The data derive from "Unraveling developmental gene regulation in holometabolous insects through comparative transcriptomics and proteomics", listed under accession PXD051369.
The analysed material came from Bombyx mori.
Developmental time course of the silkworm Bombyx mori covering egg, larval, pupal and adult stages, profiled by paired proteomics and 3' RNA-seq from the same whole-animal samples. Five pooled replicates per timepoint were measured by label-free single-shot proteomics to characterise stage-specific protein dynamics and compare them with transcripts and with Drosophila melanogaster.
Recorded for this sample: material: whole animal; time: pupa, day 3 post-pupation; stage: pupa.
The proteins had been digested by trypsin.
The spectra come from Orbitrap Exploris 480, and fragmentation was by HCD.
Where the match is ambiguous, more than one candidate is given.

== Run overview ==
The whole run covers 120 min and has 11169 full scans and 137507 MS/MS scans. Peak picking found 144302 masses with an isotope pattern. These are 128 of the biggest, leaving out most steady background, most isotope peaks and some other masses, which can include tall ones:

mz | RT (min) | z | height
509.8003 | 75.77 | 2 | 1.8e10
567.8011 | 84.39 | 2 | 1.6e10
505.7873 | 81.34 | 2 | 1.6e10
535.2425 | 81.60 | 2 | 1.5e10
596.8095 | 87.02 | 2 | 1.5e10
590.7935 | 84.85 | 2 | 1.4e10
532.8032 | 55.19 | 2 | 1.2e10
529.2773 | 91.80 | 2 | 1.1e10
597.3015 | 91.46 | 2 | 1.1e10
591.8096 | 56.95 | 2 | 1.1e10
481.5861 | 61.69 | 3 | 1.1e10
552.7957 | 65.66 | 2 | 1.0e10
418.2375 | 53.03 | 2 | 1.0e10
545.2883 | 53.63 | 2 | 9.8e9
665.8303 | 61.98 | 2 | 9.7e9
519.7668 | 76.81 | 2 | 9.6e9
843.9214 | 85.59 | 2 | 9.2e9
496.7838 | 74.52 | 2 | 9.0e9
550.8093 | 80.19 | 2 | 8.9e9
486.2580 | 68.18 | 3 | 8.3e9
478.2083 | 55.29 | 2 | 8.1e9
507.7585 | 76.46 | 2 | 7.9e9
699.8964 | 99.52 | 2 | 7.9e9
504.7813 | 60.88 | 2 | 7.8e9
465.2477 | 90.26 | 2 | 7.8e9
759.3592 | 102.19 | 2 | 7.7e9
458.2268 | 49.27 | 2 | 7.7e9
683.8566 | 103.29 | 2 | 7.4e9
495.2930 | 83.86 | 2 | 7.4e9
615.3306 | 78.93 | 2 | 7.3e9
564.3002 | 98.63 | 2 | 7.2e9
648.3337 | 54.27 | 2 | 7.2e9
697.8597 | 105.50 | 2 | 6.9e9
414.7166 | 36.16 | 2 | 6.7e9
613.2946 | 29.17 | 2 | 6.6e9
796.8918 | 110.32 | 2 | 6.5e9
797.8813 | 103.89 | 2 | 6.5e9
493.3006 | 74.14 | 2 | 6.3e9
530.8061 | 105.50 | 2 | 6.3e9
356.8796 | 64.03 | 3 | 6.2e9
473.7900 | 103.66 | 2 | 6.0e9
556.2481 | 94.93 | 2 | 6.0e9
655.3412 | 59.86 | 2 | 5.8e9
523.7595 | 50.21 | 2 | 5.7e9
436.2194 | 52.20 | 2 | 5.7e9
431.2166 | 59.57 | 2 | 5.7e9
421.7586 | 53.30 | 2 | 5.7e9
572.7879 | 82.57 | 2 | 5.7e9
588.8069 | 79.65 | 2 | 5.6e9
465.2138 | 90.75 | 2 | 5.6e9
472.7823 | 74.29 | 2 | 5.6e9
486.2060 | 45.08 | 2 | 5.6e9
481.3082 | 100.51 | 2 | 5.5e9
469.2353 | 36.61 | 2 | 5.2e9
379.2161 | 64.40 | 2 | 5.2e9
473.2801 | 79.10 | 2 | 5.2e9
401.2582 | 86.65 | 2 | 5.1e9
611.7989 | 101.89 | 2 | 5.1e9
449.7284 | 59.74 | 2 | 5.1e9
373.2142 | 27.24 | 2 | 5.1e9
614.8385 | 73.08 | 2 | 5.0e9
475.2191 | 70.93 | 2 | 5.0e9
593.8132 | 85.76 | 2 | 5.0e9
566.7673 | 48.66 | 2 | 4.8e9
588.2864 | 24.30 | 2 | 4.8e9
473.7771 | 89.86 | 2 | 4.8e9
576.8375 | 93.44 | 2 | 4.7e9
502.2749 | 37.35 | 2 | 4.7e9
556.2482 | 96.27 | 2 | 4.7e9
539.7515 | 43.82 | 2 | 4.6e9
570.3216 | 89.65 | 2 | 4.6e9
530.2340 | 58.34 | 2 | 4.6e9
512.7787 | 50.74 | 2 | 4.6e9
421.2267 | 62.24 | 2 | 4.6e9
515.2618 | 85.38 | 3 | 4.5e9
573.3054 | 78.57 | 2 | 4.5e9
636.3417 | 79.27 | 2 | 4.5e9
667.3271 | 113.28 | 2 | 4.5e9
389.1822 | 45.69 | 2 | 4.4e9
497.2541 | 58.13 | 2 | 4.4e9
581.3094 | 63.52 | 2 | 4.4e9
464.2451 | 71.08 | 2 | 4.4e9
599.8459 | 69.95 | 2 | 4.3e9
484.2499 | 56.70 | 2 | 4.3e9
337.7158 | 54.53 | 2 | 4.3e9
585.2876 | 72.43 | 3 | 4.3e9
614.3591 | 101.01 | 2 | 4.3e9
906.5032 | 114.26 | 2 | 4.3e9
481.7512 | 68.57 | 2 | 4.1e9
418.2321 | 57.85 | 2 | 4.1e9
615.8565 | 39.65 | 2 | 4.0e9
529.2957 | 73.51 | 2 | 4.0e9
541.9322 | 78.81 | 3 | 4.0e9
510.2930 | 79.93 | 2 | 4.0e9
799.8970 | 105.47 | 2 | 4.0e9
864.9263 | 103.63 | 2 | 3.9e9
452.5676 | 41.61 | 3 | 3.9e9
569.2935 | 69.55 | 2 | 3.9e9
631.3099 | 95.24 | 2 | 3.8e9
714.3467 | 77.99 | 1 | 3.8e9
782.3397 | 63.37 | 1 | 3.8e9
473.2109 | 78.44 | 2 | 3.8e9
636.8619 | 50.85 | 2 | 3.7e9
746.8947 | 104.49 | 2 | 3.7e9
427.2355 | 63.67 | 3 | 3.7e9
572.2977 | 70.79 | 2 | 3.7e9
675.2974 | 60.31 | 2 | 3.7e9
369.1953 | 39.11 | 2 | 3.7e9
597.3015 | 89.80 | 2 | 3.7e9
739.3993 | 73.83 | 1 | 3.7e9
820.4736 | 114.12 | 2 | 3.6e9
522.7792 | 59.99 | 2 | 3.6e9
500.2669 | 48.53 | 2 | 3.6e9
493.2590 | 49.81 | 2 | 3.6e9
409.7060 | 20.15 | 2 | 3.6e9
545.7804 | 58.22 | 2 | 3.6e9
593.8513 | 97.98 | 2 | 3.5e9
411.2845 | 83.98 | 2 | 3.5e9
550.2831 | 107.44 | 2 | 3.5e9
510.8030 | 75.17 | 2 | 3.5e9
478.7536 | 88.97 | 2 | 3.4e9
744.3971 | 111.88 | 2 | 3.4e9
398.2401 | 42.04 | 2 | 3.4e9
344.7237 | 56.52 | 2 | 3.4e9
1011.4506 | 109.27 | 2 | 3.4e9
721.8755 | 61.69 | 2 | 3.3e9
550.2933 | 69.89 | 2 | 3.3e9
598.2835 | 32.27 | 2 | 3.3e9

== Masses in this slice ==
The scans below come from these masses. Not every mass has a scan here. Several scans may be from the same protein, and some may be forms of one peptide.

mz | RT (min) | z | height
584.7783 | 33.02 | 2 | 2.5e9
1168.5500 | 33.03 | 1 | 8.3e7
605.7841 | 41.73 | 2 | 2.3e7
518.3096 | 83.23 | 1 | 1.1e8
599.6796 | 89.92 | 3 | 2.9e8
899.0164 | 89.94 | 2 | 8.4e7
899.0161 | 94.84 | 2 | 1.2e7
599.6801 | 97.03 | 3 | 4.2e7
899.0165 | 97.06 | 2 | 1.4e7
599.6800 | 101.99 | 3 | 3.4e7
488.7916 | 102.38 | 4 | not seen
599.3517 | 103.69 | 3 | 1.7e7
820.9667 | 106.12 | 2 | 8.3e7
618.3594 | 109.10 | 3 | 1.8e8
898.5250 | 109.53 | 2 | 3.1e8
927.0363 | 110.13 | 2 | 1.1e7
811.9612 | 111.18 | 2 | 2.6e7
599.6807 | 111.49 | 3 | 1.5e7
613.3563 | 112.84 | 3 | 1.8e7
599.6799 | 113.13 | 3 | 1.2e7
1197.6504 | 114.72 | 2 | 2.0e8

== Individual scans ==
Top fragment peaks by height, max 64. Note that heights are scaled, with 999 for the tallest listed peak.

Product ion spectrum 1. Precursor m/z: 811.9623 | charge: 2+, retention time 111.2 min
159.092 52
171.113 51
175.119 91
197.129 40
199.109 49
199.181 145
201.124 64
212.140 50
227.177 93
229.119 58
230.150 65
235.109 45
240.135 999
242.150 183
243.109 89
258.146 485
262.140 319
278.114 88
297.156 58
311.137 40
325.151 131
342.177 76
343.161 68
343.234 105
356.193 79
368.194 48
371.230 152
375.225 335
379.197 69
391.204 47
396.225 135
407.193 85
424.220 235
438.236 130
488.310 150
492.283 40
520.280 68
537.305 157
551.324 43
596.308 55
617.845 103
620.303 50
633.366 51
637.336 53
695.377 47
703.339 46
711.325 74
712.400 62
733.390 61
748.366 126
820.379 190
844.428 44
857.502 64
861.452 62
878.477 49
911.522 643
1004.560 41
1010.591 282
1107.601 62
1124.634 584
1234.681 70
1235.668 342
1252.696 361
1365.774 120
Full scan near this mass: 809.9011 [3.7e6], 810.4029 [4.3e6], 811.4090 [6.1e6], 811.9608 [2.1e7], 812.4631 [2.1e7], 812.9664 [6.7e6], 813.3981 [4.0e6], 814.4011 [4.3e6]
Candidate: GSIIQNVVNN[-17.0265]LIIDK, very low; or GSIIQNVVN[-17.0265]NLIIDK, very low
Source protein: Low molecular mass lipoprotein PBMHPC-23 (P09338) (or a close relative), if the peptide is right
Annotated peaks (first sequence):
159.092 52 none
171.113 51 none
175.119 91 none
197.129 40 none
199.109 49 none
199.181 145 II-CO internal
201.124 64 SI internal
212.140 50 none
227.177 93 II internal
229.119 58 ID internal
230.150 65 a3
235.109 45 none
240.135 999 b3-H2O
242.150 183 IQ internal
243.109 89 QN internal
258.146 485 b3
262.140 319 y2
278.114 88 none
297.156 58 none
311.137 40 VNN[-17.0265] internal
325.151 131 NN[-17.0265]L internal
342.177 76 QNV internal
343.161 68 none
343.234 105 a4
356.193 79 IQN internal
368.194 48 none
371.230 152 b4
375.225 335 y3
379.197 69 none
391.204 47 none
396.225 135 none
407.193 85 none
424.220 235 VNN[-17.0265]L internal
438.236 130 NN[-17.0265]LI internal
488.310 150 y4
492.283 40 none
520.280 68 none
537.305 157 none
551.324 43 none
596.308 55 b6-NH3
617.845 103 y11-H2O 2+
620.303 50 none
633.366 51 none
637.336 53 none
695.377 47 b7-NH3
703.339 46 none
711.325 74 none
712.400 62 b7
733.390 61 none
748.366 126 none
820.379 190 none
844.428 44 none
857.502 64 none
861.452 62 none
878.477 49 none
911.522 643 y8
1004.560 41 none
1010.591 282 y9
1107.601 62 y10-NH3
1124.634 584 y10
1234.681 70 y11-H2O
1235.668 342 y11-NH3
1252.696 361 y11
1365.774 120 y12

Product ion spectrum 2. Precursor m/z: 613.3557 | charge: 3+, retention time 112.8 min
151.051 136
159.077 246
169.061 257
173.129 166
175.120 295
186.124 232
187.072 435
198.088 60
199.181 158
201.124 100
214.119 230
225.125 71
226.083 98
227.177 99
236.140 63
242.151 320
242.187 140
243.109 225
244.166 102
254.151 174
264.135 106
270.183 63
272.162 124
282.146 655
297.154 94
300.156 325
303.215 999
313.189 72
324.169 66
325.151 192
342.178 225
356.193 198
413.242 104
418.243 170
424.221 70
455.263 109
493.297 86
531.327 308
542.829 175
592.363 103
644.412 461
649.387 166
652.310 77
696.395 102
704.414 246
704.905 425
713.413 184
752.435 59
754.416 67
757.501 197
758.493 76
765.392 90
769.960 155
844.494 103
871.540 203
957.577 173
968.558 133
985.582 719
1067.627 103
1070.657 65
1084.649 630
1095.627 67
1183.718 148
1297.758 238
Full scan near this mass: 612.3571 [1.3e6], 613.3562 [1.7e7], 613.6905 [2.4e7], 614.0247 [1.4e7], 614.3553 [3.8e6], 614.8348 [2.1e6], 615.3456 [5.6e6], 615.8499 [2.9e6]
Candidate: [+42.0106]-GSIIQNVVNNLIIDKR, fairly high
Source protein: Low molecular mass lipoprotein PBMHPC-23 (P09338)
Annotated peaks:
151.051 136 none
159.077 246 a2
169.061 257 b2-H2O
173.129 166 SI-CO internal
175.120 295 y1
186.124 232 NV-CO internal
187.072 435 b2
198.088 60 none
199.181 158 II-CO internal
201.124 100 SI internal
214.119 230 NV internal
225.125 71 none
226.083 98 none
227.177 99 II internal
236.140 63 none
242.151 320 IQ internal
242.187 140 none
243.109 225 QN internal
244.166 102 none
254.151 174 none
264.135 106 none
270.183 63 none
272.162 124 a3
282.146 655 b3-H2O
297.154 94 none
300.156 325 b3
303.215 999 y2
313.189 72 NVV internal
324.169 66 none
325.151 192 none
342.178 225 QNV internal
356.193 198 IQN internal
413.242 104 b4
418.243 170 y3
424.221 70 none
455.263 109 IQNV internal
493.297 86 y8 2+
531.327 308 y4
542.829 175 y9 2+
592.363 103 y10 2+
644.412 461 y5
649.387 166 y11 2+
652.310 77 none
696.395 102 none
704.414 246 y12-H2O 2+
704.905 425 y12-NH3 2+
713.413 184 y12 2+
752.435 59 none
754.416 67 b7
757.501 197 y6
758.493 76 none
765.392 90 none
769.960 155 y13 2+
844.494 103 none
871.540 203 y7
957.577 173 none
968.558 133 y8-NH3
985.582 719 y8
1067.627 103 y9-NH3
1070.657 65 none
1084.649 630 y9
1095.627 67 none
1183.718 148 y10
1297.758 238 y11

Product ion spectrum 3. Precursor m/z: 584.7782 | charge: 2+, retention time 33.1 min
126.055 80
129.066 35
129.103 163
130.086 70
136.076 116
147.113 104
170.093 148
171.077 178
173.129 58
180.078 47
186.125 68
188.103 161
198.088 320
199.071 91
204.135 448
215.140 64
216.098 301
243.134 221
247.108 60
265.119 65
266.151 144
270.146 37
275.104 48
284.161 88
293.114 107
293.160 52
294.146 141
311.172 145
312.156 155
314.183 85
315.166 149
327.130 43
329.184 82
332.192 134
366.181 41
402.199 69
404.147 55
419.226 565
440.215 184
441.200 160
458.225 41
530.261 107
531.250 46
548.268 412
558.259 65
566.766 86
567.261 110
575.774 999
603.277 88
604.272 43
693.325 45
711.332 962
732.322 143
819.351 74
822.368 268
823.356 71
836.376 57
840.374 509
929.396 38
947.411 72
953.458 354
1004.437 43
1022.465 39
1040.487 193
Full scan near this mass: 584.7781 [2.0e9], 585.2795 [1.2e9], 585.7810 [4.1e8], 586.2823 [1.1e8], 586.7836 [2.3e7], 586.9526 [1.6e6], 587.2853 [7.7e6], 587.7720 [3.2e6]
Candidate: QSLEYESQGK, high
Source protein: Low molecular mass lipoprotein PBMHPC-23 (P09338)
Annotated peaks:
126.055 80 none
129.066 35 none
129.103 163 y1-H2O
130.086 70 y1-NH3
136.076 116 imm. Y
147.113 104 y1
170.093 148 none
171.077 178 none
173.129 58 none
180.078 47 none
186.125 68 y2-H2O
188.103 161 a2
198.088 320 b2-H2O
199.071 91 b2-NH3
204.135 448 y2
215.140 64 LE-CO internal
216.098 301 b2
243.134 221 LE internal
247.108 60 none
265.119 65 EY-CO internal
266.151 144 none
270.146 37 none
275.104 48 EY-H2O internal
284.161 88 none
293.114 107 EY internal
293.160 52 none
294.146 141 none
311.172 145 b3-H2O
312.156 155 b3-NH3
314.183 85 y3-H2O
315.166 149 y3-NH3
327.130 43 none
329.184 82 b3
332.192 134 y3
366.181 41 none
402.199 69 y4-NH3
404.147 55 none
419.226 565 y4
440.215 184 b4-H2O
441.200 160 b4-NH3
458.225 41 b4
530.261 107 y5-H2O
531.250 46 none
548.268 412 y5
558.259 65 none
566.766 86 none
567.261 110 none
575.774 999 parent-H2O 2+
603.277 88 b5-H2O
604.272 43 none
693.325 45 y6-H2O
711.332 962 y6
732.322 143 b6-H2O
819.351 74 b7-H2O
822.368 268 y7-H2O
823.356 71 y7-NH3
836.376 57 none
840.374 509 y7
929.396 38 none
947.411 72 b8-H2O
953.458 354 y8
1004.437 43 b9-H2O
1022.465 39 none
1040.487 193 y9

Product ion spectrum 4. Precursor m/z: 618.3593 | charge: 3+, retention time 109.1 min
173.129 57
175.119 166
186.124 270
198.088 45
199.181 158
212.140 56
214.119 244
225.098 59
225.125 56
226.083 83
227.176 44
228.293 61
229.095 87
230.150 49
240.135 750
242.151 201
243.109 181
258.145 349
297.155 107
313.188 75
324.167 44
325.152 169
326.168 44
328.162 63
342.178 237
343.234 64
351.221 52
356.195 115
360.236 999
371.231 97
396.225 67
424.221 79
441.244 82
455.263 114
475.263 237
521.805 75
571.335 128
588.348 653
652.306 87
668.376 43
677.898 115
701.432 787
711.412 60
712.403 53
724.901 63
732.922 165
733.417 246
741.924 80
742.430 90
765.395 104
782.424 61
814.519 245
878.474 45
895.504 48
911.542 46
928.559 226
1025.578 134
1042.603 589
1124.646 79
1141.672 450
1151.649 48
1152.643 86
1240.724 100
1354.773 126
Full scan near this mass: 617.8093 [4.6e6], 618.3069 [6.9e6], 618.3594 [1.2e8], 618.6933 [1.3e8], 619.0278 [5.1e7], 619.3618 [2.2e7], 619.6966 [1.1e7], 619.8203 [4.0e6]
Candidate: GSIIQNVVNNLIIDK[+57.0215]R, fairly high
Source protein: Low molecular mass lipoprotein PBMHPC-23 (P09338)
Annotated peaks:
173.129 57 none
175.119 166 y1
186.124 270 NV-CO internal
198.088 45 none
199.181 158 II-CO internal
212.140 56 none
214.119 244 NV internal
225.098 59 none
225.125 56 none
226.083 83 none
227.176 44 II internal
228.293 61 none
229.095 87 NN internal
230.150 49 a3
240.135 750 b3-H2O
242.151 201 IQ internal
243.109 181 QN internal
258.145 349 b3
297.155 107 none
313.188 75 NVV internal
324.167 44 none
325.152 169 none
326.168 44 none
328.162 63 VNN internal
342.178 237 QNV internal
343.234 64 a4
351.221 52 y5 2+
356.195 115 IQN internal
360.236 999 y2
371.231 97 b4
396.225 67 none
424.221 79 none
441.244 82 QNVV internal
455.263 114 IQNV internal
475.263 237 y3
521.805 75 y8 2+
571.335 128 y9 2+
588.348 653 y4
652.306 87 none
668.376 43 none
677.898 115 y11 2+
701.432 787 y5
711.412 60 none
712.403 53 b7
724.901 63 none
732.922 165 y12-H2O 2+
733.417 246 y12-NH3 2+
741.924 80 y12 2+
742.430 90 y12 2+ iso1
765.395 104 none
782.424 61 none
814.519 245 y6
878.474 45 none
895.504 48 none
911.542 46 y7-NH3
928.559 226 y7
1025.578 134 y8-NH3
1042.603 589 y8
1124.646 79 y9-NH3
1141.672 450 y9
1151.649 48 none
1152.643 86 b11
1240.724 100 none
1354.773 126 y11

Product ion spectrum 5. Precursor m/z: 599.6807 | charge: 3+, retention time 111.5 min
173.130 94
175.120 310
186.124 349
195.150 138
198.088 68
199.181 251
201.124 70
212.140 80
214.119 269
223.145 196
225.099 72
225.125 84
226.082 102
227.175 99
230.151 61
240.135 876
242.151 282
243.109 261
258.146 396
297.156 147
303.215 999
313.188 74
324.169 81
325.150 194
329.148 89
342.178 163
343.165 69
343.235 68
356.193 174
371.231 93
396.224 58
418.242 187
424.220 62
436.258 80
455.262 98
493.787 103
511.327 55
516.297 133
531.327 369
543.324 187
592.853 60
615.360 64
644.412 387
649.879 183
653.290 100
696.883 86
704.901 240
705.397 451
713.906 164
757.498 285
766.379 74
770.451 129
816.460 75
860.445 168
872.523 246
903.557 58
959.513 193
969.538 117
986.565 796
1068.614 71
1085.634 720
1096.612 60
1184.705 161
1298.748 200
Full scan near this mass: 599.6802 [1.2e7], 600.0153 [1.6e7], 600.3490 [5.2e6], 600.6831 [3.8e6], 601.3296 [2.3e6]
Relative to scan 4, the neutral mass is about 56.04 Da lighter. The peaks in common include that scan's b3, b4 and y1. Shifted by that mass, divided by the ion's charge: scan 4's y7 to 872.523, y8 to 986.565, y8 2+ to 493.787, y9 to 1085.634, y9 2+ to 543.324.
Candidate: GSIIQNVVNN[+0.9840]LIIDKR, high
Source protein: Low molecular mass lipoprotein PBMHPC-23 (P09338)
Annotated peaks:
173.130 94 SI-CO internal
175.120 310 y1
186.124 349 NV-CO internal
195.150 138 none
198.088 68 none
199.181 251 II-CO internal
201.124 70 SI internal
212.140 80 none
214.119 269 NV internal
223.145 196 none
225.099 72 none
225.125 84 none
226.082 102 none
227.175 99 II internal
230.151 61 a3
240.135 876 b3-H2O
242.151 282 IQ internal
243.109 261 QN internal
258.146 396 b3
297.156 147 none
303.215 999 y2
313.188 74 NVV internal
324.169 81 none
325.150 194 none
329.148 89 VNN[+0.9840] internal
342.178 163 QNV internal
343.165 69 NN[+0.9840]L internal
343.235 68 a4
356.193 174 IQN internal
371.231 93 b4
396.224 58 none
418.242 187 y3
424.220 62 none
436.258 80 none
455.262 98 IQNV internal
493.787 103 y8 2+
511.327 55 none
516.297 133 none
531.327 369 y4
543.324 187 y9 2+
592.853 60 y10 2+
615.360 64 none
644.412 387 y5
649.879 183 y11 2+
653.290 100 none
696.883 86 none
704.901 240 y12-H2O 2+
705.397 451 y12-NH3 2+
713.906 164 y12 2+
757.498 285 y6
766.379 74 none
770.451 129 y13 2+
816.460 75 none
860.445 168 none
872.523 246 y7
903.557 58 none
959.513 193 none
969.538 117 y8-NH3
986.565 796 y8
1068.614 71 y9-NH3
1085.634 720 y9
1096.612 60 none
1184.705 161 y10
1298.748 200 y11

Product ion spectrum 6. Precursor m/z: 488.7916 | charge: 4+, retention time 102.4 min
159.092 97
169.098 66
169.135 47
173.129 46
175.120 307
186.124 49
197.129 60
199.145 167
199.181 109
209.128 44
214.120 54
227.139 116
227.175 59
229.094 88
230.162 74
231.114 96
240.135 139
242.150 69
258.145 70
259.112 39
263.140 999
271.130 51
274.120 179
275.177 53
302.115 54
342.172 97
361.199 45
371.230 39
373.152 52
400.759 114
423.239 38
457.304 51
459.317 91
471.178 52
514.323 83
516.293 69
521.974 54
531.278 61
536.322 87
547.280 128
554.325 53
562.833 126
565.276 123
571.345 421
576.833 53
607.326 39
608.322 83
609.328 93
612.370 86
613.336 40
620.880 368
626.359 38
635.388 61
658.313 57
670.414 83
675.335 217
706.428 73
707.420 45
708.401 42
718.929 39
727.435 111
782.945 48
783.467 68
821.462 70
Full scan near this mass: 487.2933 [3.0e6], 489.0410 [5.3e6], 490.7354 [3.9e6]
Relative to scan 4, the neutral mass is about 99.08 Da heavier. The peaks in common include that scan's b3, b4 and y1. Moved by the same mass, divided by the ion's charge: scan 4's y2 to 459.317 (y3 here), y5 2+ to 400.759 (y6 2+ here), y8 2+ to 571.345 (y9 2+ here), y9 2+ to 620.880 (y10 2+ here), y11 2+ to 727.435 (y12 2+ here).
Candidate: GSIIQNVVNNLIIDKRR, high
Source protein: Low molecular mass lipoprotein PBMHPC-23 (P09338)
Annotated peaks:
159.092 97 none
169.098 66 none
169.135 47 none
173.129 46 none
175.120 307 y1
186.124 49 none
197.129 60 none
199.145 167 none
199.181 109 none
209.128 44 none
214.120 54 none
227.139 116 none
227.175 59 none
229.094 88 none
230.162 74 y3 2+
231.114 96 none
240.135 139 b3-H2O
242.150 69 none
258.145 70 b3
259.112 39 none
263.140 999 none
271.130 51 none
274.120 179 none
275.177 53 none
302.115 54 none
342.172 97 none
361.199 45 none
371.230 39 b4
373.152 52 none
400.759 114 y6 2+
423.239 38 none
457.304 51 y7 2+
459.317 91 y3
471.178 52 none
514.323 83 y8 2+
516.293 69 none
521.974 54 none
531.278 61 none
536.322 87 none
547.280 128 none
554.325 53 none
562.833 126 y9-NH3 2+
565.276 123 none
571.345 421 y9 2+
576.833 53 none
607.326 39 none
608.322 83 none
609.328 93 none
612.370 86 y10-NH3 2+
613.336 40 b6
620.880 368 y10 2+
626.359 38 none
635.388 61 none
658.313 57 none
670.414 83 y11 2+
675.335 217 none
706.428 73 none
707.420 45 none
708.401 42 none
718.929 39 y12-NH3 2+
727.435 111 y12 2+
782.945 48 y13-NH3 2+
783.467 68 none
821.462 70 none

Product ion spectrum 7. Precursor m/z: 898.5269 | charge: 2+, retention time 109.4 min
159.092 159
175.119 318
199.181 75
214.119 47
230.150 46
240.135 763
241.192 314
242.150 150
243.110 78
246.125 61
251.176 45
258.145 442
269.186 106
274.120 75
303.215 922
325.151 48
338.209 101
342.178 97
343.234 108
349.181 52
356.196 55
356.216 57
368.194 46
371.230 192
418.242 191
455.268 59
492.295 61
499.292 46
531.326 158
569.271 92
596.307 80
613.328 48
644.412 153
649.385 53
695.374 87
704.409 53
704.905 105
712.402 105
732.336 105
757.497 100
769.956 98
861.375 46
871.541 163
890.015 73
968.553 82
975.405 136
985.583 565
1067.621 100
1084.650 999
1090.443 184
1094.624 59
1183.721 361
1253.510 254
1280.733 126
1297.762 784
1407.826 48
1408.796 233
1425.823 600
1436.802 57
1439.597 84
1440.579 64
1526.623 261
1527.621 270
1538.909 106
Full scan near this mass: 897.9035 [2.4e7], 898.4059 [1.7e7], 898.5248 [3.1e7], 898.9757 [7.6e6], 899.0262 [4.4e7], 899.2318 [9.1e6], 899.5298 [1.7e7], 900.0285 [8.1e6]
Against scan 4, this peptide measures about 57.02 Da lighter. The peaks in common include that scan's b3, b4, b7 and y1. Shifted by that mass: scan 4's y2 to 303.215, y3 to 418.242, y4 to 531.326, y5 to 644.412, y6 to 757.497.
Candidate: GSIIQNVVNNLIIDKR, high
Source protein: Low molecular mass lipoprotein PBMHPC-23 (P09338)
Annotated peaks:
159.092 159 none
175.119 318 y1
199.181 75 none
214.119 47 NV internal
230.150 46 a3
240.135 763 b3-H2O
241.192 314 none
242.150 150 IQ internal
243.110 78 QN internal
246.125 61 none
251.176 45 none
258.145 442 b3
269.186 106 none
274.120 75 none
303.215 922 y2
325.151 48 none
338.209 101 none
342.178 97 QNV internal
343.234 108 a4
349.181 52 none
356.196 55 IQN internal
356.216 57 none
368.194 46 none
371.230 192 b4
418.242 191 y3
455.268 59 none
492.295 61 none
499.292 46 b5
531.326 158 y4
569.271 92 none
596.307 80 b6-NH3
613.328 48 b6
644.412 153 y5
649.385 53 y11 2+
695.374 87 b7-NH3
704.409 53 y12-H2O 2+
704.905 105 y12-NH3 2+
712.402 105 b7
732.336 105 none
757.497 100 y6
769.956 98 y13 2+
861.375 46 none
871.541 163 y7
890.015 73 parent-NH3 2+
968.553 82 y8-NH3
975.405 136 none
985.583 565 y8
1067.621 100 y9-NH3
1084.650 999 y9
1090.443 184 none
1094.624 59 none
1183.721 361 y10
1253.510 254 none
1280.733 126 y11-NH3
1297.762 784 y11
1407.826 48 none
1408.796 233 y12-NH3
1425.823 600 y12
1436.802 57 none
1439.597 84 none
1440.579 64 none
1526.623 261 none
1527.621 270 none
1538.909 106 y13

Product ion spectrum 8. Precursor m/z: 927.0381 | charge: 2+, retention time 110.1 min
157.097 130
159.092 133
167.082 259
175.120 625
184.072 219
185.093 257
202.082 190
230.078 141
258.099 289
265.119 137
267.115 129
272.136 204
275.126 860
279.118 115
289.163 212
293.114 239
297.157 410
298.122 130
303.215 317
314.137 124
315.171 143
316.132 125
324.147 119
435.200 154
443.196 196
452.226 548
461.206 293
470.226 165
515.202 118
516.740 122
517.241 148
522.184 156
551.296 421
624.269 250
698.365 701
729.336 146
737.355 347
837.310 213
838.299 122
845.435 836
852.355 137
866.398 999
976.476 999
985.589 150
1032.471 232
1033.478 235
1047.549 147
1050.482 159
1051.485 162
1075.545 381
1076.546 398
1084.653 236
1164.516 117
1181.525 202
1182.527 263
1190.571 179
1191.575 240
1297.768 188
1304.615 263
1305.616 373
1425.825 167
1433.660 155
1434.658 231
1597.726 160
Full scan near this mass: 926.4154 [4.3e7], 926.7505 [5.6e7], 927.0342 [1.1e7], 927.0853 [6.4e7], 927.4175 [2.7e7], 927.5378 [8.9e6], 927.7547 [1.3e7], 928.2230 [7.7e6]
Against scan 7, this peptide measures about 57.02 Da heavier. The peaks in common include scan 7's y1, y2, y8, y9, y11 and y12. Shifted by that mass: scan 7's b3 to 315.171.
Candidate: [+57.0215]-GSIIQNVVNNLIIDKR, medium
Source protein: Low molecular mass lipoprotein PBMHPC-23 (P09338), if the peptide is right
Annotated peaks:
157.097 130 none
159.092 133 none
167.082 259 none
175.120 625 y1
184.072 219 b2-H2O
185.093 257 none
202.082 190 b2
230.078 141 none
258.099 289 none
265.119 137 none
267.115 129 none
272.136 204 none
275.126 860 none
279.118 115 none
289.163 212 none
293.114 239 none
297.157 410 b3-H2O
298.122 130 none
303.215 317 y2
314.137 124 none
315.171 143 b3
316.132 125 none
324.147 119 none
435.200 154 none
443.196 196 none
452.226 548 none
461.206 293 none
470.226 165 none
515.202 118 none
516.740 122 none
517.241 148 none
522.184 156 none
551.296 421 none
624.269 250 none
698.365 701 none
729.336 146 none
737.355 347 none
837.310 213 none
838.299 122 none
845.435 836 none
852.355 137 none
866.398 999 none
976.476 999 none
985.589 150 y8
1032.471 232 none
1033.478 235 none
1047.549 147 none
1050.482 159 none
1051.485 162 none
1075.545 381 none
1076.546 398 none
1084.653 236 y9
1164.516 117 none
1181.525 202 none
1182.527 263 none
1190.571 179 none
1191.575 240 none
1297.768 188 y11
1304.615 263 none
1305.616 373 none
1425.825 167 y12
1433.660 155 none
1434.658 231 none
1597.726 160 none

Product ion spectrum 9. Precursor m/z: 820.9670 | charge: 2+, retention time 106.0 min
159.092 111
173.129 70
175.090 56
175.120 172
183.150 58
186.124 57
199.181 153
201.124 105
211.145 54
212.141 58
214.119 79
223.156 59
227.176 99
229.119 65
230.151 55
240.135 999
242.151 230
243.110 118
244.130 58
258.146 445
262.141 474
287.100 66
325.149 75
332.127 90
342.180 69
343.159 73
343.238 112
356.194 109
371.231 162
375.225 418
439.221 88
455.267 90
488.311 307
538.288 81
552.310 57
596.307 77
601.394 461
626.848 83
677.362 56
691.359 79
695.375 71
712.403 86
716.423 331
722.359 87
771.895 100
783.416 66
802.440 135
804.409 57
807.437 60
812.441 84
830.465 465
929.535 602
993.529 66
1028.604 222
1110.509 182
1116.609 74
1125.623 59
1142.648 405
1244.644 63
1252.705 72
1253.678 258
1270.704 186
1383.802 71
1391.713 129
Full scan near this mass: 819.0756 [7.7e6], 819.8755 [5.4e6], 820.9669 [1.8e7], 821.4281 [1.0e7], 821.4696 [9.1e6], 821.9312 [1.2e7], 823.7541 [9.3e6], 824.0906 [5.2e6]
Against scan 5, this peptide measures about 156.10 Da lighter. Shared peaks include scan 5's b3 and b4. Moved by the same mass: scan 5's y3 to 262.141 (y2 here), y4 to 375.225 (y3 here), y5 to 488.311 (y4 here), y6 to 601.394 (y5 here), y7 to 716.423 (y6 here).
Candidate: GSIIQNVVNN[+0.9840]LIIDK, high
Source protein: Low molecular mass lipoprotein PBMHPC-23 (P09338) (or a close relative)
Annotated peaks:
159.092 111 none
173.129 70 SI-CO internal
175.090 56 none
175.120 172 none
183.150 58 none
186.124 57 NV-CO internal
199.181 153 II-CO internal
201.124 105 SI internal
211.145 54 none
212.141 58 none
214.119 79 NV internal
223.156 59 none
227.176 99 II internal
229.119 65 N[+0.9840]L internal
230.151 55 a3
240.135 999 b3-H2O
242.151 230 IQ internal
243.110 118 QN internal
244.130 58 y2-H2O
258.146 445 b3
262.141 474 y2
287.100 66 none
325.149 75 none
332.127 90 none
342.180 69 QNV internal
343.159 73 none
343.238 112 a4
356.194 109 IQN internal
371.231 162 b4
375.225 418 y3
439.221 88 none
455.267 90 none
488.311 307 y4
538.288 81 none
552.310 57 none
596.307 77 b6-NH3
601.394 461 y5
626.848 83 y11-H2O 2+
677.362 56 none
691.359 79 none
695.375 71 b7-NH3
712.403 86 b7
716.423 331 y6
722.359 87 none
771.895 100 none
783.416 66 none
802.440 135 none
804.409 57 none
807.437 60 none
812.441 84 none
830.465 465 y7
929.535 602 y8
993.529 66 none
1028.604 222 y9
1110.509 182 none
1116.609 74 none
1125.623 59 y10-NH3
1142.648 405 y10
1244.644 63 none
1252.705 72 y11-H2O
1253.678 258 y11-NH3
1270.704 186 y11
1383.802 71 y12
1391.713 129 none

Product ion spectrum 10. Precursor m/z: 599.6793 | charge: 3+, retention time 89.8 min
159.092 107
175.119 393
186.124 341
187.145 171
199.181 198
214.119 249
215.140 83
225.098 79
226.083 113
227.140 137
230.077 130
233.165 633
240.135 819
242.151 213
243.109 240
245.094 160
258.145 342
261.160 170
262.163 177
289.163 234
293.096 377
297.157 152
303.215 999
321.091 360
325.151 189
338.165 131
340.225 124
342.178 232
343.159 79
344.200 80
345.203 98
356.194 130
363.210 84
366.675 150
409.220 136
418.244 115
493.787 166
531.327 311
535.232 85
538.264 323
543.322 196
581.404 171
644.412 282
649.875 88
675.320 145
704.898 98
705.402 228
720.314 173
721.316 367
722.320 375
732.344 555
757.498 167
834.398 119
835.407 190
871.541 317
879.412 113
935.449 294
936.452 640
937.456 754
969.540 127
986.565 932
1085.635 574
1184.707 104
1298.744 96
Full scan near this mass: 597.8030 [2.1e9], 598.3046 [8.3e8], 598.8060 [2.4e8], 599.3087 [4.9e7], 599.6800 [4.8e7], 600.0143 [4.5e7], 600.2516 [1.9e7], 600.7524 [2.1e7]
Same precursor as scan 5, but 22 min earlier. A modification may sit on another residue here, which would move the fragments between the two sites. The peaks in common include scan 5's y6, y8, y8 2+, y9, y9 2+, y10, y11 and y11 2+.
Candidate: GSIIQNVVN[+0.9840]NLIIDKR, fairly high
Source protein: Low molecular mass lipoprotein PBMHPC-23 (P09338)
Annotated peaks:
159.092 107 none
175.119 393 y1
186.124 341 none
187.145 171 none
199.181 198 none
214.119 249 none
215.140 83 none
225.098 79 none
226.083 113 none
227.140 137 none
230.077 130 none
233.165 633 none
240.135 819 b3-H2O
242.151 213 none
243.109 240 none
245.094 160 none
258.145 342 b3
261.160 170 none
262.163 177 none
289.163 234 none
293.096 377 none
297.157 152 none
303.215 999 y2
321.091 360 none
325.151 189 none
338.165 131 none
340.225 124 none
342.178 232 QNV internal
343.159 79 none
344.200 80 none
345.203 98 none
356.194 130 IQN internal
363.210 84 none
366.675 150 none
409.220 136 none
418.244 115 y3
493.787 166 y8 2+
531.327 311 y4
535.232 85 none
538.264 323 none
543.322 196 y9 2+
581.404 171 none
644.412 282 y5
649.875 88 y11 2+
675.320 145 none
704.898 98 y12-H2O 2+
705.402 228 y12-NH3 2+
720.314 173 none
721.316 367 none
722.320 375 none
732.344 555 none
757.498 167 y6
834.398 119 none
835.407 190 none
871.541 317 y7
879.412 113 none
935.449 294 none
936.452 640 none
937.456 754 none
969.540 127 y8-NH3
986.565 932 y8
1085.635 574 y9
1184.707 104 y10
1298.744 96 y11

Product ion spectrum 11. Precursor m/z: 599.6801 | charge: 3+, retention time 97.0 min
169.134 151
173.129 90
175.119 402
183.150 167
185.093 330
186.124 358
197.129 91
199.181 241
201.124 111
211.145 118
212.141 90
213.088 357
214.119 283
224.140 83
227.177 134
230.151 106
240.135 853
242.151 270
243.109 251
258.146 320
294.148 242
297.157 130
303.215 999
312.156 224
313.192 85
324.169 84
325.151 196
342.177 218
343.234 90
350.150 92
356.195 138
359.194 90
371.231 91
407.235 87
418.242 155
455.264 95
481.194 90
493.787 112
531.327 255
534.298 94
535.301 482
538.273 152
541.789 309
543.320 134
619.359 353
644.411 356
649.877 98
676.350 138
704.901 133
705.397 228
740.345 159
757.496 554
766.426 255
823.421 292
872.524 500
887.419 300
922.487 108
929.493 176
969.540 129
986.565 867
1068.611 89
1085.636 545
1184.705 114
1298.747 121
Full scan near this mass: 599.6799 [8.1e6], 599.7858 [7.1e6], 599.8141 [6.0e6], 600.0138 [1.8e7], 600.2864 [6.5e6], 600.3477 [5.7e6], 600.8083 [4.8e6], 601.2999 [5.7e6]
Same precursor as scan 5, but 15 min earlier. Recurring here: that scan's y7, y8, y8 2+, y9, y9 2+, y10, y11 and y11 2+.
Candidate: GSIIQNVVNN[+0.9840]LIIDKR, high
Source protein: Low molecular mass lipoprotein PBMHPC-23 (P09338)
Annotated peaks:
169.134 151 none
173.129 90 SI-CO internal
175.119 402 y1
183.150 167 none
185.093 330 none
186.124 358 NV-CO internal
197.129 91 none
199.181 241 II-CO internal
201.124 111 SI internal
211.145 118 none
212.141 90 none
213.088 357 none
214.119 283 NV internal
224.140 83 none
227.177 134 II internal
230.151 106 a3
240.135 853 b3-H2O
242.151 270 IQ internal
243.109 251 QN internal
258.146 320 b3
294.148 242 none
297.157 130 none
303.215 999 y2
312.156 224 none
313.192 85 none
324.169 84 none
325.151 196 none
342.177 218 QNV internal
343.234 90 a4
350.150 92 none
356.195 138 IQN internal
359.194 90 none
371.231 91 b4
407.235 87 none
418.242 155 y3
455.264 95 IQNV internal
481.194 90 none
493.787 112 y8 2+
531.327 255 y4
534.298 94 none
535.301 482 none
538.273 152 none
541.789 309 none
543.320 134 y9 2+
619.359 353 none
644.411 356 y5
649.877 98 y11 2+
676.350 138 none
704.901 133 y12-H2O 2+
705.397 228 y12-NH3 2+
740.345 159 none
757.496 554 y6
766.426 255 none
823.421 292 none
872.524 500 y7
887.419 300 none
922.487 108 none
929.493 176 none
969.540 129 y8-NH3
986.565 867 y8
1068.611 89 y9-NH3
1085.636 545 y9
1184.705 114 y10
1298.747 121 y11

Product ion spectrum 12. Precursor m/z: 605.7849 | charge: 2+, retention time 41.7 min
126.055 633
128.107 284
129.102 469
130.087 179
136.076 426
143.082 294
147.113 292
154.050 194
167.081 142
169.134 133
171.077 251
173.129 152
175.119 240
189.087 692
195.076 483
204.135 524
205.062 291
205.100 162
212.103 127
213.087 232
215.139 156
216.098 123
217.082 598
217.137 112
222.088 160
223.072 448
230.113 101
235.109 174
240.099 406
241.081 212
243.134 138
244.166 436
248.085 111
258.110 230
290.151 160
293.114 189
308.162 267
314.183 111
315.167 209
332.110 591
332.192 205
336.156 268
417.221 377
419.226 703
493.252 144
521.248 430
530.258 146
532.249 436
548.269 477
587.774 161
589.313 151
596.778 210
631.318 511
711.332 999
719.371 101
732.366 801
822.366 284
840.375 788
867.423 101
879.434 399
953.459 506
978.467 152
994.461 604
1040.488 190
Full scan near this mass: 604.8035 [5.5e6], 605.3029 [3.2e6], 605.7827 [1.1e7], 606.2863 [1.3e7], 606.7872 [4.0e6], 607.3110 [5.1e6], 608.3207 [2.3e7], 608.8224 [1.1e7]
Compared with scan 3, this peptide measures about 42.01 Da heavier. Shared peaks include that scan's y2, y3, y4, y5, y6, y7, y8 and y9. Moved by the same mass: that scan's b2 to 258.110.
Candidate: [+42.0106]-QSLEYESQGK, fairly high
Source protein: Low molecular mass lipoprotein PBMHPC-23 (P09338)
Annotated peaks:
126.055 633 none
128.107 284 none
129.102 469 y1-H2O
130.087 179 y1-NH3
136.076 426 imm. Y
143.082 294 a1
147.113 292 y1
154.050 194 none
167.081 142 none
169.134 133 none
171.077 251 b1
173.129 152 none
175.119 240 none
189.087 692 none
195.076 483 none
204.135 524 y2
205.062 291 none
205.100 162 none
212.103 127 none
213.087 232 none
215.139 156 none
216.098 123 none
217.082 598 none
217.137 112 none
222.088 160 none
223.072 448 none
230.113 101 a2
235.109 174 none
240.099 406 b2-H2O
241.081 212 b2-NH3
243.134 138 none
244.166 436 none
248.085 111 none
258.110 230 b2
290.151 160 none
293.114 189 none
308.162 267 none
314.183 111 y3-H2O
315.167 209 y3-NH3
332.110 591 none
332.192 205 y3
336.156 268 none
417.221 377 none
419.226 703 y4
493.252 144 none
521.248 430 none
530.258 146 y5-H2O
532.249 436 none
548.269 477 y5
587.774 161 none
589.313 151 none
596.778 210 parent-H2O 2+
631.318 511 none
711.332 999 y6
719.371 101 none
732.366 801 none
822.366 284 y7-H2O
840.375 788 y7
867.423 101 none
879.434 399 none
953.459 506 y8
978.467 152 none
994.461 604 none
1040.488 190 y9

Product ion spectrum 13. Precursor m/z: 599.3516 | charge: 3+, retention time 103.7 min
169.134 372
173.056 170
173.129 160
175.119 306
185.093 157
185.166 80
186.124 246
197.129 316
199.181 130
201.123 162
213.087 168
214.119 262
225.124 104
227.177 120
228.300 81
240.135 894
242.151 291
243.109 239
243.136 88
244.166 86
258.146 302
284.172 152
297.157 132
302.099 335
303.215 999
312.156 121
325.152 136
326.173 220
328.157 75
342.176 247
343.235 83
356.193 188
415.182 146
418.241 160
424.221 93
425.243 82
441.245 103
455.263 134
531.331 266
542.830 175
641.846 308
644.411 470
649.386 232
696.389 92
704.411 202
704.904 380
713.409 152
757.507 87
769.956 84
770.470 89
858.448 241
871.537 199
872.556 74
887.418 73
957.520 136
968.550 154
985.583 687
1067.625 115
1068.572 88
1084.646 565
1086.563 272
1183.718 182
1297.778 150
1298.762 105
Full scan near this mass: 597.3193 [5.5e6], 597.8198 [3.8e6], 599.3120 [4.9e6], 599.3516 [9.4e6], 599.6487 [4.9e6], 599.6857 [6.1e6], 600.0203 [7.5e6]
The same neutral mass as scan 7, in a different charge state, but 6 min earlier. The peaks in common include that scan's y5, y7, y8, y9, y10, y11, y11 2+ and y13 2+.
Candidate: GSIIQNVVNNLIIDKR, high
Source protein: Low molecular mass lipoprotein PBMHPC-23 (P09338)
Annotated peaks:
169.134 372 none
173.056 170 none
173.129 160 SI-CO internal
175.119 306 y1
185.093 157 none
185.166 80 none
186.124 246 NV-CO internal
197.129 316 none
199.181 130 II-CO internal
201.123 162 SI internal
213.087 168 none
214.119 262 NV internal
225.124 104 none
227.177 120 II internal
228.300 81 none
240.135 894 b3-H2O
242.151 291 IQ internal
243.109 239 QN internal
243.136 88 none
244.166 86 none
258.146 302 b3
284.172 152 none
297.157 132 none
302.099 335 none
303.215 999 y2
312.156 121 none
325.152 136 none
326.173 220 none
328.157 75 none
342.176 247 QNV internal
343.235 83 none
356.193 188 IQN internal
415.182 146 none
418.241 160 y3
424.221 93 none
425.243 82 none
441.245 103 QNVV internal
455.263 134 IQNV internal
531.331 266 y4
542.830 175 y9 2+
641.846 308 none
644.411 470 y5
649.386 232 y11 2+
696.389 92 none
704.411 202 y12-H2O 2+
704.904 380 y12-NH3 2+
713.409 152 y12 2+
757.507 87 none
769.956 84 y13 2+
770.470 89 none
858.448 241 none
871.537 199 y7
872.556 74 none
887.418 73 none
957.520 136 none
968.550 154 y8-NH3
985.583 687 y8
1067.625 115 y9-NH3
1068.572 88 none
1084.646 565 y9
1086.563 272 none
1183.718 182 y10
1297.778 150 y11
1298.762 105 none

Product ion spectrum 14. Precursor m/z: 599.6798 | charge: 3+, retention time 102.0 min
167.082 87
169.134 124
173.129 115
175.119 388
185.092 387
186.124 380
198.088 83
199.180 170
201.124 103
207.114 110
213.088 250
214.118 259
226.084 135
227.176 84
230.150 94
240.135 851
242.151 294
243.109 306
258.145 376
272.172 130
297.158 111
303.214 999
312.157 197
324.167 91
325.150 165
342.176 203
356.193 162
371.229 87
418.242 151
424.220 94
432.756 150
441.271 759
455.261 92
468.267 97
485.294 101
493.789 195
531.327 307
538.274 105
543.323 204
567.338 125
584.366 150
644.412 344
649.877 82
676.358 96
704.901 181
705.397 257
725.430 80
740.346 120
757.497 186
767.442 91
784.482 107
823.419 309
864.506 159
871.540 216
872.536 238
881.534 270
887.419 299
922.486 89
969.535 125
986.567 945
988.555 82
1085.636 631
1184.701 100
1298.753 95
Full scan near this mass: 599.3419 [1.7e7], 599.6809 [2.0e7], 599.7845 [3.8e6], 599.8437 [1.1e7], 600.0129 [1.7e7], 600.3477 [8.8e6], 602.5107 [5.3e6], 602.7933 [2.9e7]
The same precursor as scan 11, but 5 min later. A modification may sit on another residue here, which would move the fragments between the two sites. The peaks in common include scan 11's y6, y8, y8 2+, y9, y9 2+, y10, y11 and y11 2+.
Candidate: GSIIQNVVN[+0.9840]NLIIDKR, medium; or GSIIQNVVNN[+0.9840]LIIDKR, very low
Source protein: Low molecular mass lipoprotein PBMHPC-23 (P09338)
Annotated peaks (first sequence):
167.082 87 none
169.134 124 none
173.129 115 SI-CO internal
175.119 388 y1
185.092 387 none
186.124 380 NV-CO internal
198.088 83 none
199.180 170 II-CO internal
201.124 103 SI internal
207.114 110 none
213.088 250 none
214.118 259 NV internal
226.084 135 none
227.176 84 II internal
230.150 94 a3
240.135 851 b3-H2O
242.151 294 IQ internal
243.109 306 QN internal
258.145 376 b3
272.172 130 none
297.158 111 none
303.214 999 y2
312.157 197 none
324.167 91 none
325.150 165 none
342.176 203 QNV internal
356.193 162 IQN internal
371.229 87 b4
418.242 151 y3
424.220 94 none
432.756 150 none
441.271 759 none
455.261 92 IQNV internal
468.267 97 none
485.294 101 none
493.789 195 y8 2+
531.327 307 y4
538.274 105 none
543.323 204 y9 2+
567.338 125 none
584.366 150 none
644.412 344 y5
649.877 82 y11 2+
676.358 96 none
704.901 181 y12-H2O 2+
705.397 257 y12-NH3 2+
725.430 80 none
740.346 120 none
757.497 186 y6
767.442 91 none
784.482 107 none
823.419 309 none
864.506 159 none
871.540 216 y7
872.536 238 y7 iso1
881.534 270 none
887.419 299 none
922.486 89 none
969.535 125 y8-NH3
986.567 945 y8
988.555 82 none
1085.636 631 y9
1184.701 100 y10
1298.753 95 y11

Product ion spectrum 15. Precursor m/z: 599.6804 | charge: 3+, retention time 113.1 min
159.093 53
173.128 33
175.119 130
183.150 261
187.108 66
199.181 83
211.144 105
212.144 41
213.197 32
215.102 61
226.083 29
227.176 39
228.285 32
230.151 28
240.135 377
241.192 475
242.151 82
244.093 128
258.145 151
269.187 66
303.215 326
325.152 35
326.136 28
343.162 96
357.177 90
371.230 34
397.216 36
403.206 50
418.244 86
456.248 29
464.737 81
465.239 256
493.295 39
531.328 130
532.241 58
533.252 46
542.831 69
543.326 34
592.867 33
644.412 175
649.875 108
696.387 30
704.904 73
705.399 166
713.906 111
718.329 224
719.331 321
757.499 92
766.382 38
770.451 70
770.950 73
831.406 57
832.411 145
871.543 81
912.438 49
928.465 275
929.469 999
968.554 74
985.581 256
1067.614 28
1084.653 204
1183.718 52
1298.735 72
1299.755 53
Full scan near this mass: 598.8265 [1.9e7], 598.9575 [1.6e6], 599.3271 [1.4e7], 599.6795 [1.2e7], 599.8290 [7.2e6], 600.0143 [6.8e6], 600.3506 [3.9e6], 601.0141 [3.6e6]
The same precursor as scan 5, but 2 min later. A modification may sit on another residue here, which would move the fragments between the two sites. Recurring here: that scan's y3, y4, y5, y6, y11, y11 2+, y12 2+ and y13 2+.
Candidate: GSIIQN[+0.9840]VVNNLIIDKR, high
Source protein: Low molecular mass lipoprotein PBMHPC-23 (P09338)
Annotated peaks:
159.093 53 none
173.128 33 none
175.119 130 y1
183.150 261 none
187.108 66 none
199.181 83 none
211.144 105 none
212.144 41 none
213.197 32 none
215.102 61 none
226.083 29 none
227.176 39 none
228.285 32 none
230.151 28 a3
240.135 377 b3-H2O
241.192 475 none
242.151 82 none
244.093 128 none
258.145 151 b3
269.187 66 none
303.215 326 y2
325.152 35 none
326.136 28 none
343.162 96 QN[+0.9840]V internal
357.177 90 IQN[+0.9840] internal
371.230 34 b4
397.216 36 none
403.206 50 none
418.244 86 y3
456.248 29 IQN[+0.9840]V internal
464.737 81 none
465.239 256 none
493.295 39 y8 2+
531.328 130 y4
532.241 58 none
533.252 46 none
542.831 69 y9 2+
543.326 34 none
592.867 33 none
644.412 175 y5
649.875 108 y11 2+
696.387 30 none
704.904 73 y12-H2O 2+
705.399 166 y12-NH3 2+
713.906 111 y12 2+
718.329 224 none
719.331 321 none
757.499 92 y6
766.382 38 none
770.451 70 y13 2+
770.950 73 y13 2+ iso1
831.406 57 none
832.411 145 none
871.543 81 y7
912.438 49 none
928.465 275 none
929.469 999 none
968.554 74 y8-NH3
985.581 256 y8
1067.614 28 y9-NH3
1084.653 204 y9
1183.718 52 y10
1298.735 72 y11
1299.755 53 none

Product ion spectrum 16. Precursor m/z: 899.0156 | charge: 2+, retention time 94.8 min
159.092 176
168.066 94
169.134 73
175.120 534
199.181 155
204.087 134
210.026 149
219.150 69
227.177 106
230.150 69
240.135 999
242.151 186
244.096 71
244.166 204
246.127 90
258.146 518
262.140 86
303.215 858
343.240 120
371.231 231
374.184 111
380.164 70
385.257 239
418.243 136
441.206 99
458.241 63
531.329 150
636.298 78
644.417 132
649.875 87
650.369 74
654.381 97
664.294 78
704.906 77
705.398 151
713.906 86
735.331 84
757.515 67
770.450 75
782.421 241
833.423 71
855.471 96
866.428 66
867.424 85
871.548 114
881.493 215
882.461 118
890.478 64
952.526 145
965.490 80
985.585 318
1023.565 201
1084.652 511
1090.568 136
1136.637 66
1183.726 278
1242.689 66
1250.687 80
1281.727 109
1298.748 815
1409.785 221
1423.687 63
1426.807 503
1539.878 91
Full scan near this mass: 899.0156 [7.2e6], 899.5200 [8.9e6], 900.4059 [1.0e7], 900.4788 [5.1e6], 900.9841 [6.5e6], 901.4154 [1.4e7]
Same neutral mass as scan 10, in a different charge state, but 5 min later. A modification may sit on another residue here, which would move the fragments between the two sites. The peaks in common include scan 10's y1, y2, y3, y4, y5, y7, y11 and y11 2+.
Candidate: GSIIQN[+0.9840]VVNNLIIDKR, high
Source protein: Low molecular mass lipoprotein PBMHPC-23 (P09338)
Annotated peaks:
159.092 176 none
168.066 94 none
169.134 73 none
175.120 534 y1
199.181 155 II-CO internal
204.087 134 none
210.026 149 none
219.150 69 none
227.177 106 II internal
230.150 69 a3
240.135 999 b3-H2O
242.151 186 IQ internal
244.096 71 QN[+0.9840] internal
244.166 204 none
246.127 90 none
258.146 518 b3
262.140 86 none
303.215 858 y2
343.240 120 none
371.231 231 b4
374.184 111 none
380.164 70 none
385.257 239 none
418.243 136 y3
441.206 99 none
458.241 63 none
531.329 150 y4
636.298 78 none
644.417 132 y5
649.875 87 y11 2+
650.369 74 none
654.381 97 none
664.294 78 none
704.906 77 y12-H2O 2+
705.398 151 y12-NH3 2+
713.906 86 y12 2+
735.331 84 none
757.515 67 none
770.450 75 y13 2+
782.421 241 none
833.423 71 none
855.471 96 none
866.428 66 none
867.424 85 none
871.548 114 y7
881.493 215 none
882.461 118 none
890.478 64 none
952.526 145 none
965.490 80 none
985.585 318 y8
1023.565 201 none
1084.652 511 y9
1090.568 136 none
1136.637 66 none
1183.726 278 y10
1242.689 66 none
1250.687 80 none
1281.727 109 y11-NH3
1298.748 815 y11
1409.785 221 y12-NH3
1423.687 63 none
1426.807 503 y12
1539.878 91 y13

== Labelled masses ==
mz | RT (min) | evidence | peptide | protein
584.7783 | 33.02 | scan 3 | QSLEYESQGK | Low molecular mass lipoprotein PBMHPC-23 (P09338)
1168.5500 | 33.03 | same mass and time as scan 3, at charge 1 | QSLEYESQGK | Low molecular mass lipoprotein PBMHPC-23 (P09338)
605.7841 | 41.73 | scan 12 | [+42.0106]-QSLEYESQGK | Low molecular mass lipoprotein PBMHPC-23 (P09338)
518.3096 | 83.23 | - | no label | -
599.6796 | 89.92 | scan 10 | GSIIQNVVN[+0.9840]NLIIDKR | Low molecular mass lipoprotein PBMHPC-23 (P09338)
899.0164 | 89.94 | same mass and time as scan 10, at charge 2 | GSIIQNVVN[+0.9840]NLIIDKR | Low molecular mass lipoprotein PBMHPC-23 (P09338)
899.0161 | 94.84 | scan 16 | GSIIQN[+0.9840]VVNNLIIDKR | Low molecular mass lipoprotein PBMHPC-23 (P09338)
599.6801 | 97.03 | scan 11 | GSIIQNVVNN[+0.9840]LIIDKR | Low molecular mass lipoprotein PBMHPC-23 (P09338)
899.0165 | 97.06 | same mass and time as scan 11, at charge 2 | GSIIQNVVNN[+0.9840]LIIDKR | Low molecular mass lipoprotein PBMHPC-23 (P09338)
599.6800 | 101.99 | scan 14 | GSIIQNVVN[+0.9840]NLIIDKR (site uncertain) | Low molecular mass lipoprotein PBMHPC-23 (P09338)
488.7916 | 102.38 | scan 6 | GSIIQNVVNNLIIDKRR | Low molecular mass lipoprotein PBMHPC-23 (P09338)
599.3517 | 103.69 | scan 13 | GSIIQNVVNNLIIDKR | Low molecular mass lipoprotein PBMHPC-23 (P09338)
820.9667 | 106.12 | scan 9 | GSIIQNVVNN[+0.9840]LIIDK | Low molecular mass lipoprotein PBMHPC-23 (P09338) (or a close relative)
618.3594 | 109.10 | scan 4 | GSIIQNVVNNLIIDK[+57.0215]R | Low molecular mass lipoprotein PBMHPC-23 (P09338)
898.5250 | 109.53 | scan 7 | GSIIQNVVNNLIIDKR | Low molecular mass lipoprotein PBMHPC-23 (P09338)
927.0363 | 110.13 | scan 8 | [+57.0215]-GSIIQNVVNNLIIDKR (uncertain) | Low molecular mass lipoprotein PBMHPC-23 (P09338), if the peptide is right
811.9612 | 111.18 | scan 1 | GSIIQNVVNN[-17.0265]LIIDK (only a guess) | Low molecular mass lipoprotein PBMHPC-23 (P09338) (or a close relative), if the peptide is right
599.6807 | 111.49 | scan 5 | GSIIQNVVNN[+0.9840]LIIDKR | Low molecular mass lipoprotein PBMHPC-23 (P09338)
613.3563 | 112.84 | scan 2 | [+42.0106]-GSIIQNVVNNLIIDKR | Low molecular mass lipoprotein PBMHPC-23 (P09338)
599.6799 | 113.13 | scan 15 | GSIIQN[+0.9840]VVNNLIIDKR | Low molecular mass lipoprotein PBMHPC-23 (P09338)
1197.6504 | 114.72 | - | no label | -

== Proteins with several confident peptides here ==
- Scans 2, 3, 4, 5, 6, 7, 9, 10, 11, 12, 13, 14, 15 and 16: 4 peptides of Low molecular mass lipoprotein PBMHPC-23 (P09338). These scans cover residues 52-78 of its 264 residues. 1 of the peptides could also come from a close relative. Scans 1 and 8 may belong here too.